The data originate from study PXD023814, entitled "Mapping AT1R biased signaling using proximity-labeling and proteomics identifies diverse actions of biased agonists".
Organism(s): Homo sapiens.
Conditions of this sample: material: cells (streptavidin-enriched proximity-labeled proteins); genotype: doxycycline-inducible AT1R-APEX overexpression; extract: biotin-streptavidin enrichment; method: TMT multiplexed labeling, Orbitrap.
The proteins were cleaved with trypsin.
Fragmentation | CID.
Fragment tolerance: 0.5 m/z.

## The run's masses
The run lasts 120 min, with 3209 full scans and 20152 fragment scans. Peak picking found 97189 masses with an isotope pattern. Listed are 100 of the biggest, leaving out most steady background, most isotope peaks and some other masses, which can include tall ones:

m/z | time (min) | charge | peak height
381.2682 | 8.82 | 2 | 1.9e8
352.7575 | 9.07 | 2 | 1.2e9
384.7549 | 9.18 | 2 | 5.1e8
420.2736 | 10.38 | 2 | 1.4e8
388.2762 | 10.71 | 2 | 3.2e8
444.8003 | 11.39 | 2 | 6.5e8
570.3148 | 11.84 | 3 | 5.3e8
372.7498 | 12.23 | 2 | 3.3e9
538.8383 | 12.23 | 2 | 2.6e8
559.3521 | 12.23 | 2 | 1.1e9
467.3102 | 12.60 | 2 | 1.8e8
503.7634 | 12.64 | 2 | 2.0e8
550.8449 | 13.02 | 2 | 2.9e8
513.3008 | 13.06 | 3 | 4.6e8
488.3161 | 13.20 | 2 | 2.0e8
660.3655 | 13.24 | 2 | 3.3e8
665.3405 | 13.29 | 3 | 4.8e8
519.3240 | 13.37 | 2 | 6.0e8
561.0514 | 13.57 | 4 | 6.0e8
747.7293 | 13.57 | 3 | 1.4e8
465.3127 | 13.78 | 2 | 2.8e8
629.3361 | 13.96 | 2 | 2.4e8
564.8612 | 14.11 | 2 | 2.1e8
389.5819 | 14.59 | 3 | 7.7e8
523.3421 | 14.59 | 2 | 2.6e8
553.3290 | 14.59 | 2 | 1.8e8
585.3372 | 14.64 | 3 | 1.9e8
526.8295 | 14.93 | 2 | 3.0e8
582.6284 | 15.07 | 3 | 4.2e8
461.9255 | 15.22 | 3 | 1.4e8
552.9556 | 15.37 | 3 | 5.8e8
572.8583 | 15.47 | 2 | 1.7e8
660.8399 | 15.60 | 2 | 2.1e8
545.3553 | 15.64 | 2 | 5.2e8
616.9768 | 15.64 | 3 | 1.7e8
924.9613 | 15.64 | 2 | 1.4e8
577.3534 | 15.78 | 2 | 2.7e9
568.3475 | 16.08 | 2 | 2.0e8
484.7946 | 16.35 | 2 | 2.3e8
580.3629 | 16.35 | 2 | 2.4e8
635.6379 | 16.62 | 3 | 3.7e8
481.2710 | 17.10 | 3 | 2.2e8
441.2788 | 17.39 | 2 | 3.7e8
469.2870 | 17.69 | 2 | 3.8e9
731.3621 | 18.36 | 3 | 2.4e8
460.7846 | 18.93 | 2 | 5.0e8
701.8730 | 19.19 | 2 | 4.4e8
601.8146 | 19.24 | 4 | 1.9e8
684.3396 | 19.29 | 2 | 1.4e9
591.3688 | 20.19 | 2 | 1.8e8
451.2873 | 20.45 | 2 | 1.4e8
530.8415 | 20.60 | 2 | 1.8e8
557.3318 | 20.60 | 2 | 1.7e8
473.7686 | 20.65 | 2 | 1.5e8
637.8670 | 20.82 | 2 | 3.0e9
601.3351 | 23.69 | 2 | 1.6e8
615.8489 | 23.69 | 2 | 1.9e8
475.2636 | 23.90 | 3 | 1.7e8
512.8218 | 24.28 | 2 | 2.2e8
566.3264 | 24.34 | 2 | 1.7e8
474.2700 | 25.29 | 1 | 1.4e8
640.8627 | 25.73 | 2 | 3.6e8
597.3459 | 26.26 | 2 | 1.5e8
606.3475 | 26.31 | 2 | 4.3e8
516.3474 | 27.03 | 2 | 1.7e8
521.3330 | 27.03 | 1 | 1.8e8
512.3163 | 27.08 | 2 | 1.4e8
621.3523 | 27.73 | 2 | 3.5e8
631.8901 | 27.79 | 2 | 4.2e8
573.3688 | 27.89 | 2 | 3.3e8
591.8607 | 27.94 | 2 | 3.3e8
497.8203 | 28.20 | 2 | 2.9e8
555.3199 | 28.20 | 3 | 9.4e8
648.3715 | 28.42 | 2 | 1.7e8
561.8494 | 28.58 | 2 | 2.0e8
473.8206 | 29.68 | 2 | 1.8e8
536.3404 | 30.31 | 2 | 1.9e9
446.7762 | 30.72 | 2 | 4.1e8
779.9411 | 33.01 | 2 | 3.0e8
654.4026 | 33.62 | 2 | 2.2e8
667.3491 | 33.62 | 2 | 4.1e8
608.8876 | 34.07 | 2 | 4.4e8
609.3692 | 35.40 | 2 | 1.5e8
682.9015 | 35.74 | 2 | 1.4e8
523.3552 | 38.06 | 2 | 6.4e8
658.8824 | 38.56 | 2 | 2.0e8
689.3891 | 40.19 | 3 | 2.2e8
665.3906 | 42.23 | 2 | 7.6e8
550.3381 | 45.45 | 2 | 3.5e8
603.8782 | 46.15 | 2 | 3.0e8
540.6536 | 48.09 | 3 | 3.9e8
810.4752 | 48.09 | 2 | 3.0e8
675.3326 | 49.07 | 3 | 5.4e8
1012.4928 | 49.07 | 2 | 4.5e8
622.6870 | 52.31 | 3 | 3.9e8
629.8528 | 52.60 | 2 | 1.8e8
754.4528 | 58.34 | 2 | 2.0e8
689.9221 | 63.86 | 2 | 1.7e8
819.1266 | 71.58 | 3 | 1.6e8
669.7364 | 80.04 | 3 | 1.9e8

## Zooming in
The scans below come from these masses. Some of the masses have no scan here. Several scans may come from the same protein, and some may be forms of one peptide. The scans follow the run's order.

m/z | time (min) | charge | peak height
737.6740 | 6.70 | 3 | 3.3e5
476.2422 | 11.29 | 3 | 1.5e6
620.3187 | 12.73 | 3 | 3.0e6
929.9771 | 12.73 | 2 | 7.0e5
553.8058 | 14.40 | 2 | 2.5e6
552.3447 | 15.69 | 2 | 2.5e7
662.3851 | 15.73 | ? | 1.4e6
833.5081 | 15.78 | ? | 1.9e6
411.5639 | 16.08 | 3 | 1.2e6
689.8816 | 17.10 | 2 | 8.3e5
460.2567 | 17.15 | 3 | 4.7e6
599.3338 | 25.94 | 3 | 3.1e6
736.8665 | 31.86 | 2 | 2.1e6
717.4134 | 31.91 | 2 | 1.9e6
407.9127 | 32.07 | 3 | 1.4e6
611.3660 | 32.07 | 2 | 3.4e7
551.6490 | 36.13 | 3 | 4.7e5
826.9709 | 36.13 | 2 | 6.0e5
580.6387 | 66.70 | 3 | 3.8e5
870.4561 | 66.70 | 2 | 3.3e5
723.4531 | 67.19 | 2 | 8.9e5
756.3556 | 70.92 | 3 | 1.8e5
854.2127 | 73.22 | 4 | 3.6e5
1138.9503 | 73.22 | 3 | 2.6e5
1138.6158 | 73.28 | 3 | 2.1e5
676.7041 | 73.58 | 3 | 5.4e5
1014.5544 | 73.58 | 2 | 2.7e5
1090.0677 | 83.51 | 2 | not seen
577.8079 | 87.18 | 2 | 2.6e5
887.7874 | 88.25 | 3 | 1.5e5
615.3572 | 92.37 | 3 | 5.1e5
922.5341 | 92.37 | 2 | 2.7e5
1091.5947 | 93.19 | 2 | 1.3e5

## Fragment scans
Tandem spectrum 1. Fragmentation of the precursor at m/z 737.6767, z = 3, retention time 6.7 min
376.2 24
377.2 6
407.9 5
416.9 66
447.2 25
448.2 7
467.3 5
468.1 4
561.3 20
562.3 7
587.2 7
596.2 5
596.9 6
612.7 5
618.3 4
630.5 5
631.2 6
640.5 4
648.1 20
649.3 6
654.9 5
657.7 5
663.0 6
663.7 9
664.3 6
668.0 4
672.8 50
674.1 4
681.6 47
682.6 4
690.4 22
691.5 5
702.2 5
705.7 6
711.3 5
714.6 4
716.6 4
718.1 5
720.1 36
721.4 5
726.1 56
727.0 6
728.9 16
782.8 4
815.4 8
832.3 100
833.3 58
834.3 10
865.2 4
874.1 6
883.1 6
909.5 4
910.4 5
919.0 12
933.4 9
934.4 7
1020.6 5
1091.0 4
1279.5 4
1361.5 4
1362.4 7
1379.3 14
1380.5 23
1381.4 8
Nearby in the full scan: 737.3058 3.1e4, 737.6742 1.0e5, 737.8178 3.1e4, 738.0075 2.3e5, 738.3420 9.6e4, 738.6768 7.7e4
Proposed sequence: TEHMSSSSENTSTPSSNAK[TMT6plex]
Probability correct: 0.99
Fragment annotation: 376.2 is y1, 377.2 is y1 iso1, 416.9 is y6(2+), 447.2 is y2, 448.2 is y2 iso1, 561.3 is y3 or y9(2+), 596.2 is b11(2+), 618.3 is y10(2+), 648.1 is y4, 681.6 is b13-18(2+) or b13-17(2+), 690.4 is b13(2+), 726.1 is y12(2+), 815.4 is y6-17, 832.3 is y6, 833.3 is y6 iso1, 933.4 is y7, 934.4 is y7 iso1, 1020.6 is y8, 1379.3 is b13

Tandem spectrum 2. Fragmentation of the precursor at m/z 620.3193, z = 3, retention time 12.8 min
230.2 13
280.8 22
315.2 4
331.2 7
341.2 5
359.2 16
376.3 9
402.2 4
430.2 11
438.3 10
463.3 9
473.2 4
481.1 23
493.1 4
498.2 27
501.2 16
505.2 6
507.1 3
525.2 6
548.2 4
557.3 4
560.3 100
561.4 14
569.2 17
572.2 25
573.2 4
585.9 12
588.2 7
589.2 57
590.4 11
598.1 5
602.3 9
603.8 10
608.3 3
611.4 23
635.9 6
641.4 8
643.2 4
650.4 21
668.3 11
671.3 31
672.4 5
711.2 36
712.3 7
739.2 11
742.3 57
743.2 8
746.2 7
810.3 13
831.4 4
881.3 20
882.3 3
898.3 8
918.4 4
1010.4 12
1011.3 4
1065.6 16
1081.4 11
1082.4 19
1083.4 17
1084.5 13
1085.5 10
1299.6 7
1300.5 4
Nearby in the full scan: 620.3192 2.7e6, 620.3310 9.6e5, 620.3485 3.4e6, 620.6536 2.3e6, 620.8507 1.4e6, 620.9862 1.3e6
Proposed sequence: [TMT6plex]-ETEPPDSQGEPSK[TMT6plex]
Probability correct: 0.99
Fragment annotation: 280.8 is y3(2+), 331.2 is a1, 359.2 is b1, 376.3 is y1, 463.3 is y2, 481.1 is y7(2+), 548.2 is b8-18(2+), 557.3 is b8(2+), 560.3 is y3, 561.4 is y3 iso1, 585.9 is b9(2+), 589.2 is b3, 635.9 is y10(2+), 641.4 is b10-18(2+), 650.4 is b10(2+), 668.3 is b4-18, 671.3 is y4-18, 742.3 is b12(2+), 746.2 is y5, 898.3 is b6, 1299.6 is b10, 1300.5 is b10 iso1

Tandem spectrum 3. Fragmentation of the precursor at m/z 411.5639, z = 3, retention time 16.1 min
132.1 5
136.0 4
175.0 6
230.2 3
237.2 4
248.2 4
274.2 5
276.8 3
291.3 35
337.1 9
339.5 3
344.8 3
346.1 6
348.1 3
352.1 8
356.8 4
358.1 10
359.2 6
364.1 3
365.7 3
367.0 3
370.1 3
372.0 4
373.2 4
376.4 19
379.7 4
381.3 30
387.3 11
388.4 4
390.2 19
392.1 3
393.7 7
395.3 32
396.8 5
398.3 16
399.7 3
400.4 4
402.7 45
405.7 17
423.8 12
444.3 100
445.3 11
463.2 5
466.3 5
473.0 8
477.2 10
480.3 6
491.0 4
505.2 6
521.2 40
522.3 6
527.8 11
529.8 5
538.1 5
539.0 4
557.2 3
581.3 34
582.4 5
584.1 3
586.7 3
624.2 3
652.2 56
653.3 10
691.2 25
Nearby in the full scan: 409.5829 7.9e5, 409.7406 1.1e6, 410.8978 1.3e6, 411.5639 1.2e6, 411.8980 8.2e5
Proposed sequence: [TMT6plex]-QYMHGIVR
Probability correct: 0.99
Fragment annotation: 136.0 is immonium Y, 175.0 is y1, 274.2 is y2, 291.3 is y5(2+), 358.1 is b1, 387.3 is y3, 388.4 is y3 iso1, 395.3 is b4(2+), 405.7 is parent-18(3+), 423.8 is b5(2+), 444.3 is y4, 445.3 is y4 iso1, 521.2 is b2, 522.3 is b2 iso1, 581.3 is y5, 582.4 is y5 iso1, 652.2 is b3, 653.3 is b3 iso1

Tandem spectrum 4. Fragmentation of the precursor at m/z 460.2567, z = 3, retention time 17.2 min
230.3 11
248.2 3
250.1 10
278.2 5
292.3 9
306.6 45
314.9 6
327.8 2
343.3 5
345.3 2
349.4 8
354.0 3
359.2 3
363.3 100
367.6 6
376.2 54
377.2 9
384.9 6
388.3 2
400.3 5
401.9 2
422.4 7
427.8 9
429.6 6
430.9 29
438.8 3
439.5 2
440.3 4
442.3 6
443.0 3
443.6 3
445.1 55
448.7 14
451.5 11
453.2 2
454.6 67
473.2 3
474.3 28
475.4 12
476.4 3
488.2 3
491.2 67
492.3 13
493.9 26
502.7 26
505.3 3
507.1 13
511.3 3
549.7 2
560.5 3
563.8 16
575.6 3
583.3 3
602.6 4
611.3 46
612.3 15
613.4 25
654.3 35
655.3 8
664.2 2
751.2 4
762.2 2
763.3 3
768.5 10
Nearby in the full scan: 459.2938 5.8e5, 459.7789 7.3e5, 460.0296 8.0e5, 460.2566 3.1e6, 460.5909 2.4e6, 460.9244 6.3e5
Proposed sequence: [TMT6plex]-IMHNYDK[TMT6plex]
Probability correct: 0.99
Fragment annotation: 306.6 is b3(2+), 343.3 is b1, 359.2 is y1-17, 363.3 is b4(2+), 376.2 is y1, 377.2 is y1 iso1, 445.1 is b5(2+), 453.2 is y5(2+), 473.2 is y2-18, 474.3 is b2, 475.4 is b2 iso1, 491.2 is y2, 492.3 is y2 iso1, 502.7 is b6(2+), 583.3 is a3, 611.3 is b3, 612.3 is b3 iso1, 654.3 is y3, 655.3 is y3 iso1, 768.5 is y4

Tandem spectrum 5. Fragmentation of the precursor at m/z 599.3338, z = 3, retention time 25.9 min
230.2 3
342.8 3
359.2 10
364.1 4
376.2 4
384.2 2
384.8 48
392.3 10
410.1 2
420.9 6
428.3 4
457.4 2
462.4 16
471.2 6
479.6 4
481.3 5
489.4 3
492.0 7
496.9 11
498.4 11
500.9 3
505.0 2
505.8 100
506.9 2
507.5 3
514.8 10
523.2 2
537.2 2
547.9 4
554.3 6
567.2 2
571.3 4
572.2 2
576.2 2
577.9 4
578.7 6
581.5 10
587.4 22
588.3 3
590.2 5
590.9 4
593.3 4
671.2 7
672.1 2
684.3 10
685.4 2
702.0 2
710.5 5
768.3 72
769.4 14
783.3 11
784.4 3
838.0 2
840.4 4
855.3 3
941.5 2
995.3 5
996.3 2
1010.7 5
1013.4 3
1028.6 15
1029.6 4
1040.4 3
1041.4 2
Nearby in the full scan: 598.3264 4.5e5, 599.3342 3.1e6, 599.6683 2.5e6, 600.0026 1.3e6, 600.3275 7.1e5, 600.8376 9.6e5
Proposed sequence: [TMT6plex]-QVNIVGTSPPSQPSR
Probability correct: 0.99
Fragment annotation: 359.2 is y3, 384.8 is y7(2+), 392.3 is b5(2+), 428.3 is y8(2+), 457.4 is b2, 462.4 is b7-18(2+), 471.2 is b7(2+), 498.4 is y10-18(2+), 505.8 is b8-18(2+), 514.8 is b8(2+), 571.3 is b3, 572.2 is b3 iso1, 671.2 is y6, 672.1 is y6 iso1, 684.3 is b4, 685.4 is b4 iso1, 768.3 is y7, 769.4 is y7 iso1, 783.3 is b5, 784.4 is b5 iso1, 840.4 is b6, 855.3 is y8, 941.5 is b7, 1013.4 is y10, 1028.6 is b8, 1029.6 is b8 iso1

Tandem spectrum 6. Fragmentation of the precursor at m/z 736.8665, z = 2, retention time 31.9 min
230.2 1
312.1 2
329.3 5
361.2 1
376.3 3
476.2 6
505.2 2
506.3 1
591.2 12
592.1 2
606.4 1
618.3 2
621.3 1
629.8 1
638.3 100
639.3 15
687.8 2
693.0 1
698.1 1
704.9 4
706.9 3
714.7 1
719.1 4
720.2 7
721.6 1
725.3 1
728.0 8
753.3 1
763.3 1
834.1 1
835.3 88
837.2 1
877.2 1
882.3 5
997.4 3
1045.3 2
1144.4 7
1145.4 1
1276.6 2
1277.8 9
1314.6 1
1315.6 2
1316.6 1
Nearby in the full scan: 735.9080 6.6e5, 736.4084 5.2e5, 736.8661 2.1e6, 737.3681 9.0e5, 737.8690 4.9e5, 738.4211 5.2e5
Proposed sequence: [TMT6plex]-MDDEDPLVPGR
Probability correct: 0.99
Fragment annotation: 329.3 is y3, 476.2 is b2, 591.2 is b3, 592.1 is b3 iso1, 638.3 is y6, 639.3 is y6 iso1, 720.2 is b4, 728.0 is parent-18(2+), 835.3 is b5, 882.3 is y8, 997.4 is y9, 1144.4 is b8, 1145.4 is b8 iso1

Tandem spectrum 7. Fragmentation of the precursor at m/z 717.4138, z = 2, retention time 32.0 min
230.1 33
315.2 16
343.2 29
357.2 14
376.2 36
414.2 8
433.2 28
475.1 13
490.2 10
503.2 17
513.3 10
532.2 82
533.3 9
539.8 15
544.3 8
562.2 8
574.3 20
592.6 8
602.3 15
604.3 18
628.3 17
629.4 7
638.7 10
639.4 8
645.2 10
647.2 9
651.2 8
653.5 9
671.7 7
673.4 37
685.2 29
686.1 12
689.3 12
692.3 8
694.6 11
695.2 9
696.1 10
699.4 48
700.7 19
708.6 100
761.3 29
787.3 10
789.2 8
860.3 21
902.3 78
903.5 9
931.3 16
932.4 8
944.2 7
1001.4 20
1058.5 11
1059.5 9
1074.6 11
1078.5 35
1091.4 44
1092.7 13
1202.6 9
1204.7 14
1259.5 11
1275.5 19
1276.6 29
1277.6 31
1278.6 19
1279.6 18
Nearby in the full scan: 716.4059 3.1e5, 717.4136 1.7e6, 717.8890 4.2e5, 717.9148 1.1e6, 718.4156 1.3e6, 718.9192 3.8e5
Proposed sequence: [TMT6plex]-LC[Carbamidomethyl]AVNDVGK[TMT6plex]
Probability correct: 0.99
Fragment annotation: 315.2 is a1, 343.2 is b1, 376.2 is y1, 433.2 is y2, 475.1 is a2, 503.2 is b2, 532.2 is y3, 533.3 is y3 iso1, 574.3 is b3, 647.2 is y4, 673.4 is b4, 708.6 is parent-18(2+), 761.3 is y5, 787.3 is b5, 860.3 is y6, 902.3 is b6, 903.5 is b6 iso1, 1001.4 is b7, 1058.5 is b8, 1059.5 is b8 iso1, 1091.4 is y8

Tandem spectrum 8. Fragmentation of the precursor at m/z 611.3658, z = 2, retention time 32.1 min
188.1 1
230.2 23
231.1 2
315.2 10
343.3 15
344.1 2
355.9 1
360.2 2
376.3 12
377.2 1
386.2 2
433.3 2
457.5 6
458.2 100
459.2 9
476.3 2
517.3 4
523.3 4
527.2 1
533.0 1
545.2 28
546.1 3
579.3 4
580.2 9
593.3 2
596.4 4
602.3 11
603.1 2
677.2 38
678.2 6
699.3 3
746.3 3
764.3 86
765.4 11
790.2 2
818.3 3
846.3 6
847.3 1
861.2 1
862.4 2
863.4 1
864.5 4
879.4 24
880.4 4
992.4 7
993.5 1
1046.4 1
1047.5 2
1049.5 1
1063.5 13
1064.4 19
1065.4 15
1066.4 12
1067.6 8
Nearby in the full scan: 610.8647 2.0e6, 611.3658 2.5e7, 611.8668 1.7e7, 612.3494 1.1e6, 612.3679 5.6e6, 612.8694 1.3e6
Proposed sequence: [TMT6plex]-IDSPGFK[TMT6plex]
Probability correct: 0.99
Fragment annotation: 315.2 is a1, 343.3 is b1, 376.3 is y1, 377.2 is y1 iso1, 458.2 is b2, 459.2 is b2 iso1, 517.3 is a3, 523.3 is y2, 545.2 is b3, 546.1 is b3 iso1, 580.2 is y3, 602.3 is parent-18(2+), 677.2 is y4, 678.2 is y4 iso1, 699.3 is b5, 746.3 is y5-18, 764.3 is y5, 765.4 is y5 iso1, 818.3 is a6, 846.3 is b6, 847.3 is b6 iso1, 879.4 is y6, 880.4 is y6 iso1

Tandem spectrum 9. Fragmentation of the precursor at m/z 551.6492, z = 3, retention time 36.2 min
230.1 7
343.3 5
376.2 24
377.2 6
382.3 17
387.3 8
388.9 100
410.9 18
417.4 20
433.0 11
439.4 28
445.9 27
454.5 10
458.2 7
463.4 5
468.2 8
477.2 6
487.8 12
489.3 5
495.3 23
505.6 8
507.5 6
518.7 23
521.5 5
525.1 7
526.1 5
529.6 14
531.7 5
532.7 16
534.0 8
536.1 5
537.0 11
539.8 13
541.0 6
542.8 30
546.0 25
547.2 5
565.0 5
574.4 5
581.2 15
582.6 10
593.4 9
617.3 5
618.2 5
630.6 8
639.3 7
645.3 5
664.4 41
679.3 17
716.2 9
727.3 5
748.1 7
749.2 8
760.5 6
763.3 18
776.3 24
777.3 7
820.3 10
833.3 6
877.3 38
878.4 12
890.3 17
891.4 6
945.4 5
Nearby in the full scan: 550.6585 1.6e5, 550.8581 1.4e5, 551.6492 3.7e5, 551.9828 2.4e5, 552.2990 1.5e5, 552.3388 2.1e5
Proposed sequence: [TMT6plex]-AYTVVGGPPGGPPVR
Probability correct: 0.99
Fragment annotation: 382.3 is b5(2+), 388.9 is y8(2+), 417.4 is y9(2+), 439.4 is b7(2+), 445.9 is y10(2+), 468.2 is y4, 487.8 is b8(2+), 495.3 is y11(2+), 547.2 is b3-18, 593.4 is b11(2+), 664.4 is b4, 679.3 is y7, 763.3 is b5, 776.3 is y8, 777.3 is y8 iso1, 820.3 is b6, 833.3 is y9, 877.3 is b7, 878.4 is b7 iso1, 890.3 is y10, 891.4 is y10 iso1

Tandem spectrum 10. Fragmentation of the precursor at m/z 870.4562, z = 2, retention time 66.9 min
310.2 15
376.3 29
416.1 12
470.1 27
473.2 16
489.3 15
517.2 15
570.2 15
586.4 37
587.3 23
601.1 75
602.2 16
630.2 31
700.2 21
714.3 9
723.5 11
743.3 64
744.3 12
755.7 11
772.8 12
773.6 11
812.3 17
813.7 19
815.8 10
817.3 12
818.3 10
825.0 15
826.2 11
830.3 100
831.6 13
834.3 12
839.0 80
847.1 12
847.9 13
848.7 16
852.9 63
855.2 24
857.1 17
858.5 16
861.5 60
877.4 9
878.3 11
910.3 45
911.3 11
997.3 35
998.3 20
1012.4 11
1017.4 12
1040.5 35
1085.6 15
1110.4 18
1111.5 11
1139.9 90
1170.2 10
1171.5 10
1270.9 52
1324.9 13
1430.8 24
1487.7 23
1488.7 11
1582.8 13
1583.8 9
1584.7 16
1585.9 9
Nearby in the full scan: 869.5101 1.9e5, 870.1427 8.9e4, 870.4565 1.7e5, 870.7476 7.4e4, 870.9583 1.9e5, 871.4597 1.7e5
Proposed sequence: [TMT6plex]-GETLLSPLVMC[Carbamidomethyl]GPH
Probability correct: 0.99
Fragment annotation: 310.2 is y3, 416.1 is b2, 470.1 is y4, 489.3 is a3, 517.2 is b3, 601.1 is y5, 630.2 is b4, 700.2 is y6, 743.3 is b5, 744.3 is b5 iso1, 812.3 is b6-18, 830.3 is b6, 861.5 is parent-18(2+), 910.3 is y8, 911.3 is y8 iso1, 997.3 is y9, 998.3 is y9 iso1, 1040.5 is b8, 1110.4 is y10, 1111.5 is y10 iso1, 1430.8 is b11, 1487.7 is b12, 1488.7 is b12 iso1, 1584.7 is b13, 1585.9 is b13 iso1

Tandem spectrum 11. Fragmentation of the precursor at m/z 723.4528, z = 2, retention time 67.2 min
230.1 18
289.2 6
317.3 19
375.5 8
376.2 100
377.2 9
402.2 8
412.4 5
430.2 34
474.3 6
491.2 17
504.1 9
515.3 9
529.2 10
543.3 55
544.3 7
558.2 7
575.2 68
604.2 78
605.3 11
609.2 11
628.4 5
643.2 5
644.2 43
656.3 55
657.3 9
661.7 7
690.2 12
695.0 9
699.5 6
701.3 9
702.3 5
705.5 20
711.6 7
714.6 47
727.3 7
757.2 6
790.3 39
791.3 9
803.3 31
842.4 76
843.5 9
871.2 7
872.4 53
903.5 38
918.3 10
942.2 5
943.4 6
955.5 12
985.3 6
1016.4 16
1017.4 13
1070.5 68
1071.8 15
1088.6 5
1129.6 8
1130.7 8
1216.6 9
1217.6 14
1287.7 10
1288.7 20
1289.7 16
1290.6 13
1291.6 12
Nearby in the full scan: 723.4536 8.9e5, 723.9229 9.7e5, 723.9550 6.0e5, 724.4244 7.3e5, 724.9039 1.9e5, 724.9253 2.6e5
Proposed sequence: [TMT6plex]-SLLLADLDK[TMT6plex]
Probability correct: 0.99
Fragment annotation: 289.2 is a1, 317.3 is b1, 376.2 is y1, 377.2 is y1 iso1, 402.2 is a2, 430.2 is b2, 474.3 is y2-17, 491.2 is y2, 515.3 is a3, 543.3 is b3, 544.3 is b3 iso1, 604.2 is y3, 605.3 is y3 iso1, 628.4 is a4, 656.3 is b4, 657.3 is b4 iso1, 701.3 is y4-18, 714.6 is parent-18(2+), 727.3 is b5, 790.3 is y5, 791.3 is y5 iso1, 842.4 is b6, 843.5 is b6 iso1, 903.5 is y6, 955.5 is b7, 1016.4 is y7, 1017.4 is y7 iso1, 1070.5 is b8, 1129.6 is y8

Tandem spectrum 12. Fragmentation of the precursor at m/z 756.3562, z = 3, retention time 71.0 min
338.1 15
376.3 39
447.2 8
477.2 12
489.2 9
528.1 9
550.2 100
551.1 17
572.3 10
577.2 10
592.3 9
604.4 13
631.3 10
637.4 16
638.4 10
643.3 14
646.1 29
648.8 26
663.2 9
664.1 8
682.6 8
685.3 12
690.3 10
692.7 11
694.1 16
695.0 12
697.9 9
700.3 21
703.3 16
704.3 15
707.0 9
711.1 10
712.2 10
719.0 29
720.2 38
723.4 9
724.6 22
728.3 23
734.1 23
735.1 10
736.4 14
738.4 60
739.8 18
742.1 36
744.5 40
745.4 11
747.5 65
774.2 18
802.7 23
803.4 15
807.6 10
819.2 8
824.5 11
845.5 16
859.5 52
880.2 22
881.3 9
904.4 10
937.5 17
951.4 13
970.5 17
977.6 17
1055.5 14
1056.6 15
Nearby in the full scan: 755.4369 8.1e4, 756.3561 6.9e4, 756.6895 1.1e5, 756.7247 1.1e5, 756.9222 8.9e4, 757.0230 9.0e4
Proposed sequence: [TMT6plex]-ILGDC[Carbamidomethyl]YYC[Carbamidomethyl]IC[Carbamidomethyl]GLPDYR
Probability correct: 0.90
Fragment annotation: 338.1 is y2, 550.2 is y4, 551.1 is y4 iso1, 577.2 is y9(2+), 663.2 is y5, 694.1 is b9(2+), 720.2 is y6, 774.2 is b10(2+), 802.7 is b11(2+), 859.5 is b12(2+), 880.2 is y7, 881.3 is y7 iso1, 951.4 is b6

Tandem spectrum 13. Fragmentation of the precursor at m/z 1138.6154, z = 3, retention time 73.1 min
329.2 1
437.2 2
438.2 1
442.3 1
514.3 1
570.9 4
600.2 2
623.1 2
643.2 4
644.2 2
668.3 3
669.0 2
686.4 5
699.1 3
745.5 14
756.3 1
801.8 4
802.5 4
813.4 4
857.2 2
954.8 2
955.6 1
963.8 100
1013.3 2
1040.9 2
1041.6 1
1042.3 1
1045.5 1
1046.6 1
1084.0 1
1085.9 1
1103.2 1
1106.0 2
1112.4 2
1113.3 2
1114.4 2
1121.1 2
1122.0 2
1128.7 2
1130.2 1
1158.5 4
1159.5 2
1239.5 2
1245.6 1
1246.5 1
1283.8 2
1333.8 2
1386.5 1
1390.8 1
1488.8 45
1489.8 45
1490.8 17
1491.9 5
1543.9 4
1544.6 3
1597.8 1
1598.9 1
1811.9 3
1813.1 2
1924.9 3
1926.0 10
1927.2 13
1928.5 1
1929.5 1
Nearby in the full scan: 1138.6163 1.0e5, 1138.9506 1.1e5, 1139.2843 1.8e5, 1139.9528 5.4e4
Proposed sequence: [TMT6plex]-GQGQVSASTISSGVPPELPGPPTNLGISNIGPR
Probability correct: 0.99
Fragment annotation: 600.2 is b4, 643.2 is y6, 644.2 is y6 iso1, 668.3 is y13(2+), 745.5 is y15(2+), 801.8 is y16(2+), 813.4 is y8, 963.8 is y19(2+), 1158.5 is b10, 1159.5 is b10 iso1, 1488.8 is b14, 1489.8 is y15, 1490.8 is y15 iso1, 1811.9 is b17, 1813.1 is b17 iso1, 1924.9 is b18, 1926.0 is y19, 1927.2 is y19 iso1

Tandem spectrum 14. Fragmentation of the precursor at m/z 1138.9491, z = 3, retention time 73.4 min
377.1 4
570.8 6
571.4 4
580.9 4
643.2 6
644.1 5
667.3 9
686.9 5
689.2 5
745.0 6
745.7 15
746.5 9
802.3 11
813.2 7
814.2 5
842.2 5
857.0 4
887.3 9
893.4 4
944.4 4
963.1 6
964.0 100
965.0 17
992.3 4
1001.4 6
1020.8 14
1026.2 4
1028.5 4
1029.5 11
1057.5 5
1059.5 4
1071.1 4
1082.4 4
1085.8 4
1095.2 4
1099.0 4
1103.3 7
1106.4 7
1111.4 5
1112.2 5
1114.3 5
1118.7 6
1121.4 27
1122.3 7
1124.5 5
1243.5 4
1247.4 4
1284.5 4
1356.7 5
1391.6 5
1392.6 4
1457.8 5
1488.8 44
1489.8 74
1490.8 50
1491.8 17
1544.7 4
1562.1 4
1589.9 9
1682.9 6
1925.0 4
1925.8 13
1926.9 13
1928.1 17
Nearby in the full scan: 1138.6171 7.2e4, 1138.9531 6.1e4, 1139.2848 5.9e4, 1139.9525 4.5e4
Proposed sequence: [TMT6plex]-GQGQVSASTISSGVPPELPGPPTNLGISNIGPR as its M+1 isotope
Probability correct: 0.40
Not ruled out: [TMT6plex]-GQGQVSASTISSGVPPELPGPPTN[Deamidated]LGISNIGPR (0.30); [TMT6plex]-GQGQVSASTISSGVPPELPGPPTNLGISN[Deamidated]IGPR (0.20)
Fragment annotation (best match): 571.4 is y11(2+), 643.2 is y6, 667.3 is b12(2+), 745.7 is y15(2+), 802.3 is y16(2+), 813.2 is y8, 814.2 is y8 iso1, 842.2 is b16(2+), 944.4 is b8, 963.1 is b18(2+), 964.0 is y19(2+), 1028.5 is b9-17, 1488.8 is b14, 1489.8 is y15, 1490.8 is y15 iso1, 1682.9 is b16, 1925.0 is b18, 1925.8 is y19, 1926.9 is y19 iso1

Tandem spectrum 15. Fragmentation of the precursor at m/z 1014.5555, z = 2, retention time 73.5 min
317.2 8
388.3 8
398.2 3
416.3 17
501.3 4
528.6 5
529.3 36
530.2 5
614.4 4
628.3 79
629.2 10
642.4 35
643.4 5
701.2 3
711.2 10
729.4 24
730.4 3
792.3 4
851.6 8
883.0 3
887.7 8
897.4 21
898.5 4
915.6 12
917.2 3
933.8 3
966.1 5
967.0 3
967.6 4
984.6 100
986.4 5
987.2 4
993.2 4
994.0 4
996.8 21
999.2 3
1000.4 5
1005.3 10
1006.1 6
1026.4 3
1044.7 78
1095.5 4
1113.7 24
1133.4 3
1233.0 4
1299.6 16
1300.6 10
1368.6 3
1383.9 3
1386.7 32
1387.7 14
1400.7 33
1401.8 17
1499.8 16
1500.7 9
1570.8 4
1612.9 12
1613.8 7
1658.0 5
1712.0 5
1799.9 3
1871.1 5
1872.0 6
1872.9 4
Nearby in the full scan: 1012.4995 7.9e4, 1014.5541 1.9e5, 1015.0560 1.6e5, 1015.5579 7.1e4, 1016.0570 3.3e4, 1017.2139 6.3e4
Proposed sequence: [TMT6plex]-SVLLSWEPGSDGLSPVR
Probability correct: 0.99
Fragment annotation: 317.2 is b1, 388.3 is a2, 398.2 is b2-18, 416.3 is b2, 501.3 is a3, 529.3 is b3, 530.2 is b3 iso1, 614.4 is a4, 628.3 is y6, 629.2 is y6 iso1, 642.4 is b4, 643.4 is b4 iso1, 711.2 is b5-18, 729.4 is b5, 730.4 is b5 iso1, 897.4 is b6-18, 898.5 is b6-18 iso1, 915.6 is b6, 967.6 is y10-17, 984.6 is y10, 1005.3 is parent-18(2+), 1026.4 is b7-18, 1044.7 is b7, 1095.5 is y11-18, 1113.7 is y11, 1299.6 is y12, 1300.6 is y12 iso1, 1368.6 is y13-18, 1386.7 is y13, 1387.7 is y13 iso1, 1400.7 is b11, 1401.8 is b11 iso1, 1499.8 is y14, 1500.7 is y14 iso1, 1570.8 is b13, 1612.9 is y15, 1613.8 is y15 iso1, 1658.0 is b14, 1712.0 is y16

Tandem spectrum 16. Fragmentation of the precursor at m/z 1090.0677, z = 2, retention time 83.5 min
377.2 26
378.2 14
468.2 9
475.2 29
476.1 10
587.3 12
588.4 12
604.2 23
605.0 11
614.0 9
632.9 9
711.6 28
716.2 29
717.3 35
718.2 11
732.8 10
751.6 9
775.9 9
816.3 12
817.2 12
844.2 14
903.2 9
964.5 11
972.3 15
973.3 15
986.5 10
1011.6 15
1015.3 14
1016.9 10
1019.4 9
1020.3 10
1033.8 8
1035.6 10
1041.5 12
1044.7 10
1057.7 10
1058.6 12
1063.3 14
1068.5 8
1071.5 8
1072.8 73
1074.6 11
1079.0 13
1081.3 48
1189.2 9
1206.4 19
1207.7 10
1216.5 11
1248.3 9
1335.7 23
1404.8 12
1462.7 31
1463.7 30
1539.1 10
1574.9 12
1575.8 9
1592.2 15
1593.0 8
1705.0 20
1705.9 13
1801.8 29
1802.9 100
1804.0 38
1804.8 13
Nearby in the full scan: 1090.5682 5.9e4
Proposed sequence: [TMT6plex]-FPIEQQ[Deamidated]DGAFVLEGWGR
Probability correct: 0.90
Fragment annotation: 377.2 is b1, 475.2 is y4, 476.1 is y4 iso1, 587.3 is b3, 604.2 is y5, 605.0 is y5 iso1, 716.2 is b4, 717.3 is y6, 718.2 is y6 iso1, 816.3 is y7, 844.2 is b5, 973.3 is b6, 1071.5 is b7-17, 1074.6 is y10-17, 1081.3 is parent-18(2+), 1206.4 is y11, 1216.5 is b9, 1335.7 is y12, 1462.7 is b11, 1463.7 is y13, 1705.0 is b13, 1802.9 is y16, 1804.0 is y16 iso1

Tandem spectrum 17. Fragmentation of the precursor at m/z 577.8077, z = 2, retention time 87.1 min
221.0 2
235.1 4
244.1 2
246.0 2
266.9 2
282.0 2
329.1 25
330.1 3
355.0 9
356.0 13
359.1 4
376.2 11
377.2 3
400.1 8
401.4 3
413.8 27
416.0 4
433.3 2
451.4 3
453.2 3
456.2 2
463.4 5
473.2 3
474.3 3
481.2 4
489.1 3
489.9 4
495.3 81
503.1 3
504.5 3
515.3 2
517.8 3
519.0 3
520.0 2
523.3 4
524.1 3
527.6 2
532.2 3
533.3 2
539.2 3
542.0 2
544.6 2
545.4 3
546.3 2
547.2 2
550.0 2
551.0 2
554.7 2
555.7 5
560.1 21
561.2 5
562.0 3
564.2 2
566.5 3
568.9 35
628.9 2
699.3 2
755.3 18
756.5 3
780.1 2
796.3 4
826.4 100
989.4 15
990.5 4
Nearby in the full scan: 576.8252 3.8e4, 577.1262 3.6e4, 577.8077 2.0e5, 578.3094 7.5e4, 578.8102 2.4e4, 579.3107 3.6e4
Proposed sequence: [TMT6plex]-EPLWAYF
Probability correct: 0.99
Fragment annotation: 329.1 is y2, 359.1 is b1, 400.1 is y3, 456.2 is b2, 568.9 is parent-18(2+), 755.3 is b4, 796.3 is y6, 826.4 is b5, 989.4 is b6, 990.5 is b6 iso1

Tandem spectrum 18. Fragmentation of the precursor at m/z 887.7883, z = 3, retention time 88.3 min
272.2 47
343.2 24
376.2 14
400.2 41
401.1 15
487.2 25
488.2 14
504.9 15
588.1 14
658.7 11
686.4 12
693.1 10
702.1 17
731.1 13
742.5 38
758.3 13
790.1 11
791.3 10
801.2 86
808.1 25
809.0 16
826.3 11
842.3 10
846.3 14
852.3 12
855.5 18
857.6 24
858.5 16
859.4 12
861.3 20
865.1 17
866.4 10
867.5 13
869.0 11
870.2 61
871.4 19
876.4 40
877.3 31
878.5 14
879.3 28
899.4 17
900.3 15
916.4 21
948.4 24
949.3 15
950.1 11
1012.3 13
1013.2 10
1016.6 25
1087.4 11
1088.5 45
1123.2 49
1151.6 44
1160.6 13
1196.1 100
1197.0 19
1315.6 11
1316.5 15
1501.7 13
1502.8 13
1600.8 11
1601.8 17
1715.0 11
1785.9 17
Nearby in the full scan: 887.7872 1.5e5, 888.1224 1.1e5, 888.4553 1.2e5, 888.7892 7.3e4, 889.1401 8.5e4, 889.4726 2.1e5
Proposed sequence: [TMT6plex]-GPLDSTVIDGMSVVLAC[Carbamidomethyl]ETSGAPR
Probability correct: 0.99
Fragment annotation: 272.2 is y2, 343.2 is y3, 400.2 is y4, 401.1 is y4 iso1, 487.2 is y5, 588.1 is y6, 702.1 is b12(2+), 742.5 is b13-18(2+), 801.2 is b14(2+), 857.6 is b15(2+), 877.3 is y8, 878.5 is y8 iso1, 899.4 is b7, 948.4 is y9, 949.3 is y9 iso1, 1016.6 is y20-18(2+), 1088.5 is b19(2+), 1160.6 is y11, 1315.6 is b11, 1501.7 is b13, 1502.8 is b13 iso1, 1600.8 is b14

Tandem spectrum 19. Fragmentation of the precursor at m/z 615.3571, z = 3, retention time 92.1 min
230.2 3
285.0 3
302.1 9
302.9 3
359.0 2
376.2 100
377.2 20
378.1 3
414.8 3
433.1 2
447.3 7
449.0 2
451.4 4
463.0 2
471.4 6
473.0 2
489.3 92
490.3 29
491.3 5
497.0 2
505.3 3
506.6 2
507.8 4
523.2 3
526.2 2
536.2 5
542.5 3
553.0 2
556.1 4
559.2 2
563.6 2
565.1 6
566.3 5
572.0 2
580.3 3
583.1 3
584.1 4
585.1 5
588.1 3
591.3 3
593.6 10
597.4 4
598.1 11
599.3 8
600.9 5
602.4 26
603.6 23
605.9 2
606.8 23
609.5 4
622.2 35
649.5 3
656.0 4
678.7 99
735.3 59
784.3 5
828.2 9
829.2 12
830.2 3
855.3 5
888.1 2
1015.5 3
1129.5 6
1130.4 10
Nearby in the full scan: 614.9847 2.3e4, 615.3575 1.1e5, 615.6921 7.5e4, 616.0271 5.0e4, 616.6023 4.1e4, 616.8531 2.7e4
Proposed sequence: [TMT6plex]-PSDEGLWDILIK[TMT6plex]
Probability correct: 0.98
Fragment annotation: 302.1 is y3(2+), 376.2 is y1, 377.2 is y1 iso1, 414.8 is b6(2+), 489.3 is y2, 490.3 is y2 iso1, 507.8 is b7(2+), 593.6 is y8(2+), 602.4 is y3, 622.2 is b9(2+), 678.7 is b10(2+), 735.3 is b11(2+), 828.2 is b6, 1129.5 is b8

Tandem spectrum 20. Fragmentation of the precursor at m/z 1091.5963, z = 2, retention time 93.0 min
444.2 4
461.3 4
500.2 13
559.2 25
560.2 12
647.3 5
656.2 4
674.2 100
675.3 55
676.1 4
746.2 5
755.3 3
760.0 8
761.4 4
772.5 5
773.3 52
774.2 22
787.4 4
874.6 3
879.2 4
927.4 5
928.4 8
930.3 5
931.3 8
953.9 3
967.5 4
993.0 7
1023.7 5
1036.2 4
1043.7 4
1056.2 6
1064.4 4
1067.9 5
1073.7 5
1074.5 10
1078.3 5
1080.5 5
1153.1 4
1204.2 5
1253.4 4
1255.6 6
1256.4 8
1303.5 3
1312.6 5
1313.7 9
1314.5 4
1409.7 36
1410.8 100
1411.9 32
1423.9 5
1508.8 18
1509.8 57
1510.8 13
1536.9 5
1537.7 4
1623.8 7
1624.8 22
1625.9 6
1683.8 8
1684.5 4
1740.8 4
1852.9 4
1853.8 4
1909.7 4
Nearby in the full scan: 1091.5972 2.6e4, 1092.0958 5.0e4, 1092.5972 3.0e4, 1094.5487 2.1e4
Proposed sequence: [TMT6plex]-TLDDVPGPPMGILFPEVR
Probability correct: 0.99
Fragment annotation: 444.2 is b2, 500.2 is y4, 559.2 is b3, 560.2 is b3 iso1, 647.3 is y5, 656.2 is b4-18, 674.2 is b4, 675.3 is b4 iso1, 755.3 is b5-18, 773.3 is b5, 774.2 is b5 iso1, 927.4 is b7, 930.3 is y8, 1255.6 is y11, 1312.6 is y12, 1409.7 is y13, 1508.8 is y14, 1623.8 is y15

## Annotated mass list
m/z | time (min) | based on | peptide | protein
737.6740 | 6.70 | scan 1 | TEHMSSSSENTSTPSSNAK[TMT6plex] | APC
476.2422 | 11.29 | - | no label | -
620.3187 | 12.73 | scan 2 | [TMT6plex]-ETEPPDSQGEPSK[TMT6plex] | APC
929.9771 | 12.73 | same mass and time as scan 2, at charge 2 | [TMT6plex]-ETEPPDSQGEPSK[TMT6plex] | APC
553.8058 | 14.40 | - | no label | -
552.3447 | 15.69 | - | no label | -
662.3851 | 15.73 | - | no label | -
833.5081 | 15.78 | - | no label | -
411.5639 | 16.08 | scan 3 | [TMT6plex]-QYMHGIVR | RAPGEF6
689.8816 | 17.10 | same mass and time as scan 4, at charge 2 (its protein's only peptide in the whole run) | [TMT6plex]-IMHNYDK[TMT6plex] | PIK3R1 (rests on one peptide)
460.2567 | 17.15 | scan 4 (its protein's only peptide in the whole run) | [TMT6plex]-IMHNYDK[TMT6plex] | PIK3R1 (rests on one peptide)
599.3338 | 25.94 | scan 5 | [TMT6plex]-QVNIVGTSPPSQPSR | SDK2
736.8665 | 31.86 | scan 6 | [TMT6plex]-MDDEDPLVPGR | TYK2
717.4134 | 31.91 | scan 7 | [TMT6plex]-LC[Carbamidomethyl]AVNDVGK[TMT6plex] | SDK2
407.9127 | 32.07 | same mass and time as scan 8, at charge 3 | [TMT6plex]-IDSPGFK[TMT6plex] | TJP1
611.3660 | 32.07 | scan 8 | [TMT6plex]-IDSPGFK[TMT6plex] | TJP1
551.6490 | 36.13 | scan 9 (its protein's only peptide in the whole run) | [TMT6plex]-AYTVVGGPPGGPPVR | DVL1P1 (or a close relative) (rests on one peptide)
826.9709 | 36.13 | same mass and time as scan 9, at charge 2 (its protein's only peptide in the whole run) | [TMT6plex]-AYTVVGGPPGGPPVR | DVL1P1 (or a close relative) (rests on one peptide)
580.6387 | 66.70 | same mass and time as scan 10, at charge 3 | [TMT6plex]-GETLLSPLVMC[Carbamidomethyl]GPH | TJP1
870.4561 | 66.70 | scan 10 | [TMT6plex]-GETLLSPLVMC[Carbamidomethyl]GPH | TJP1
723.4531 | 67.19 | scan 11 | [TMT6plex]-SLLLADLDK[TMT6plex] | APC
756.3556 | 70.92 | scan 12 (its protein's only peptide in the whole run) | [TMT6plex]-ILGDC[Carbamidomethyl]YYC[Carbamidomethyl]IC[Carbamidomethyl]GLPDYR | ADCY3 (rests on one peptide)
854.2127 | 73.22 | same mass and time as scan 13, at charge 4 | [TMT6plex]-GQGQVSASTISSGVPPELPGPPTNLGISNIGPR | SDK2
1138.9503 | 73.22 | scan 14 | [TMT6plex]-GQGQVSASTISSGVPPELPGPPTNLGISNIGPR as its M+1 isotope (uncertain) | SDK2
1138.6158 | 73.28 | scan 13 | [TMT6plex]-GQGQVSASTISSGVPPELPGPPTNLGISNIGPR | SDK2
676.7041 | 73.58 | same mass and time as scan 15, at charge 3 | [TMT6plex]-SVLLSWEPGSDGLSPVR | SDK2
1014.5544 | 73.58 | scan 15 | [TMT6plex]-SVLLSWEPGSDGLSPVR | SDK2
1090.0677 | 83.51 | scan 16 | [TMT6plex]-FPIEQQ[Deamidated]DGAFVLEGWGR | TYK2
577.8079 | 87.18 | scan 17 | [TMT6plex]-EPLWAYF | TYK2
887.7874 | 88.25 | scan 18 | [TMT6plex]-GPLDSTVIDGMSVVLAC[Carbamidomethyl]ETSGAPR | SDK2
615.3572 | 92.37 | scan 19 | [TMT6plex]-PSDEGLWDILIK[TMT6plex] | SDK2
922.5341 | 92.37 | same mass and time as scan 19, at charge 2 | [TMT6plex]-PSDEGLWDILIK[TMT6plex] | SDK2
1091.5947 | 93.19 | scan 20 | [TMT6plex]-TLDDVPGPPMGILFPEVR | SDK2

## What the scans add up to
- Scans 1, 2 and 11: 3 peptides of Adenomatous polyposis coli protein (APC, P25054). These scans cover residues 142-150, 1208-1226 and 1989-2001 of its 2843 residues.
- Scans 5, 7, 13, 14, 15, 18, 19 and 20: 7 peptides of Protein sidekick-2 (SDK2, Q58EX2). These scans cover residues 407-430, 665-673, 975-1007, 1073-1087, 1296-1313, 1417-1433 and 1863-1874 of its 2172 residues.
- Scans 6, 16 and 17: 3 peptides of Non-receptor tyrosine-protein kinase TYK2 (TYK2, P29597). These scans cover residues 371-377, 505-521 and 621-631 of its 1187 residues.
- Scans 8 and 10: 2 peptides of Tight junction protein 1 (TJP1, Q07157). These scans cover residues 910-916 and 1690-1703 of its 1748 residues.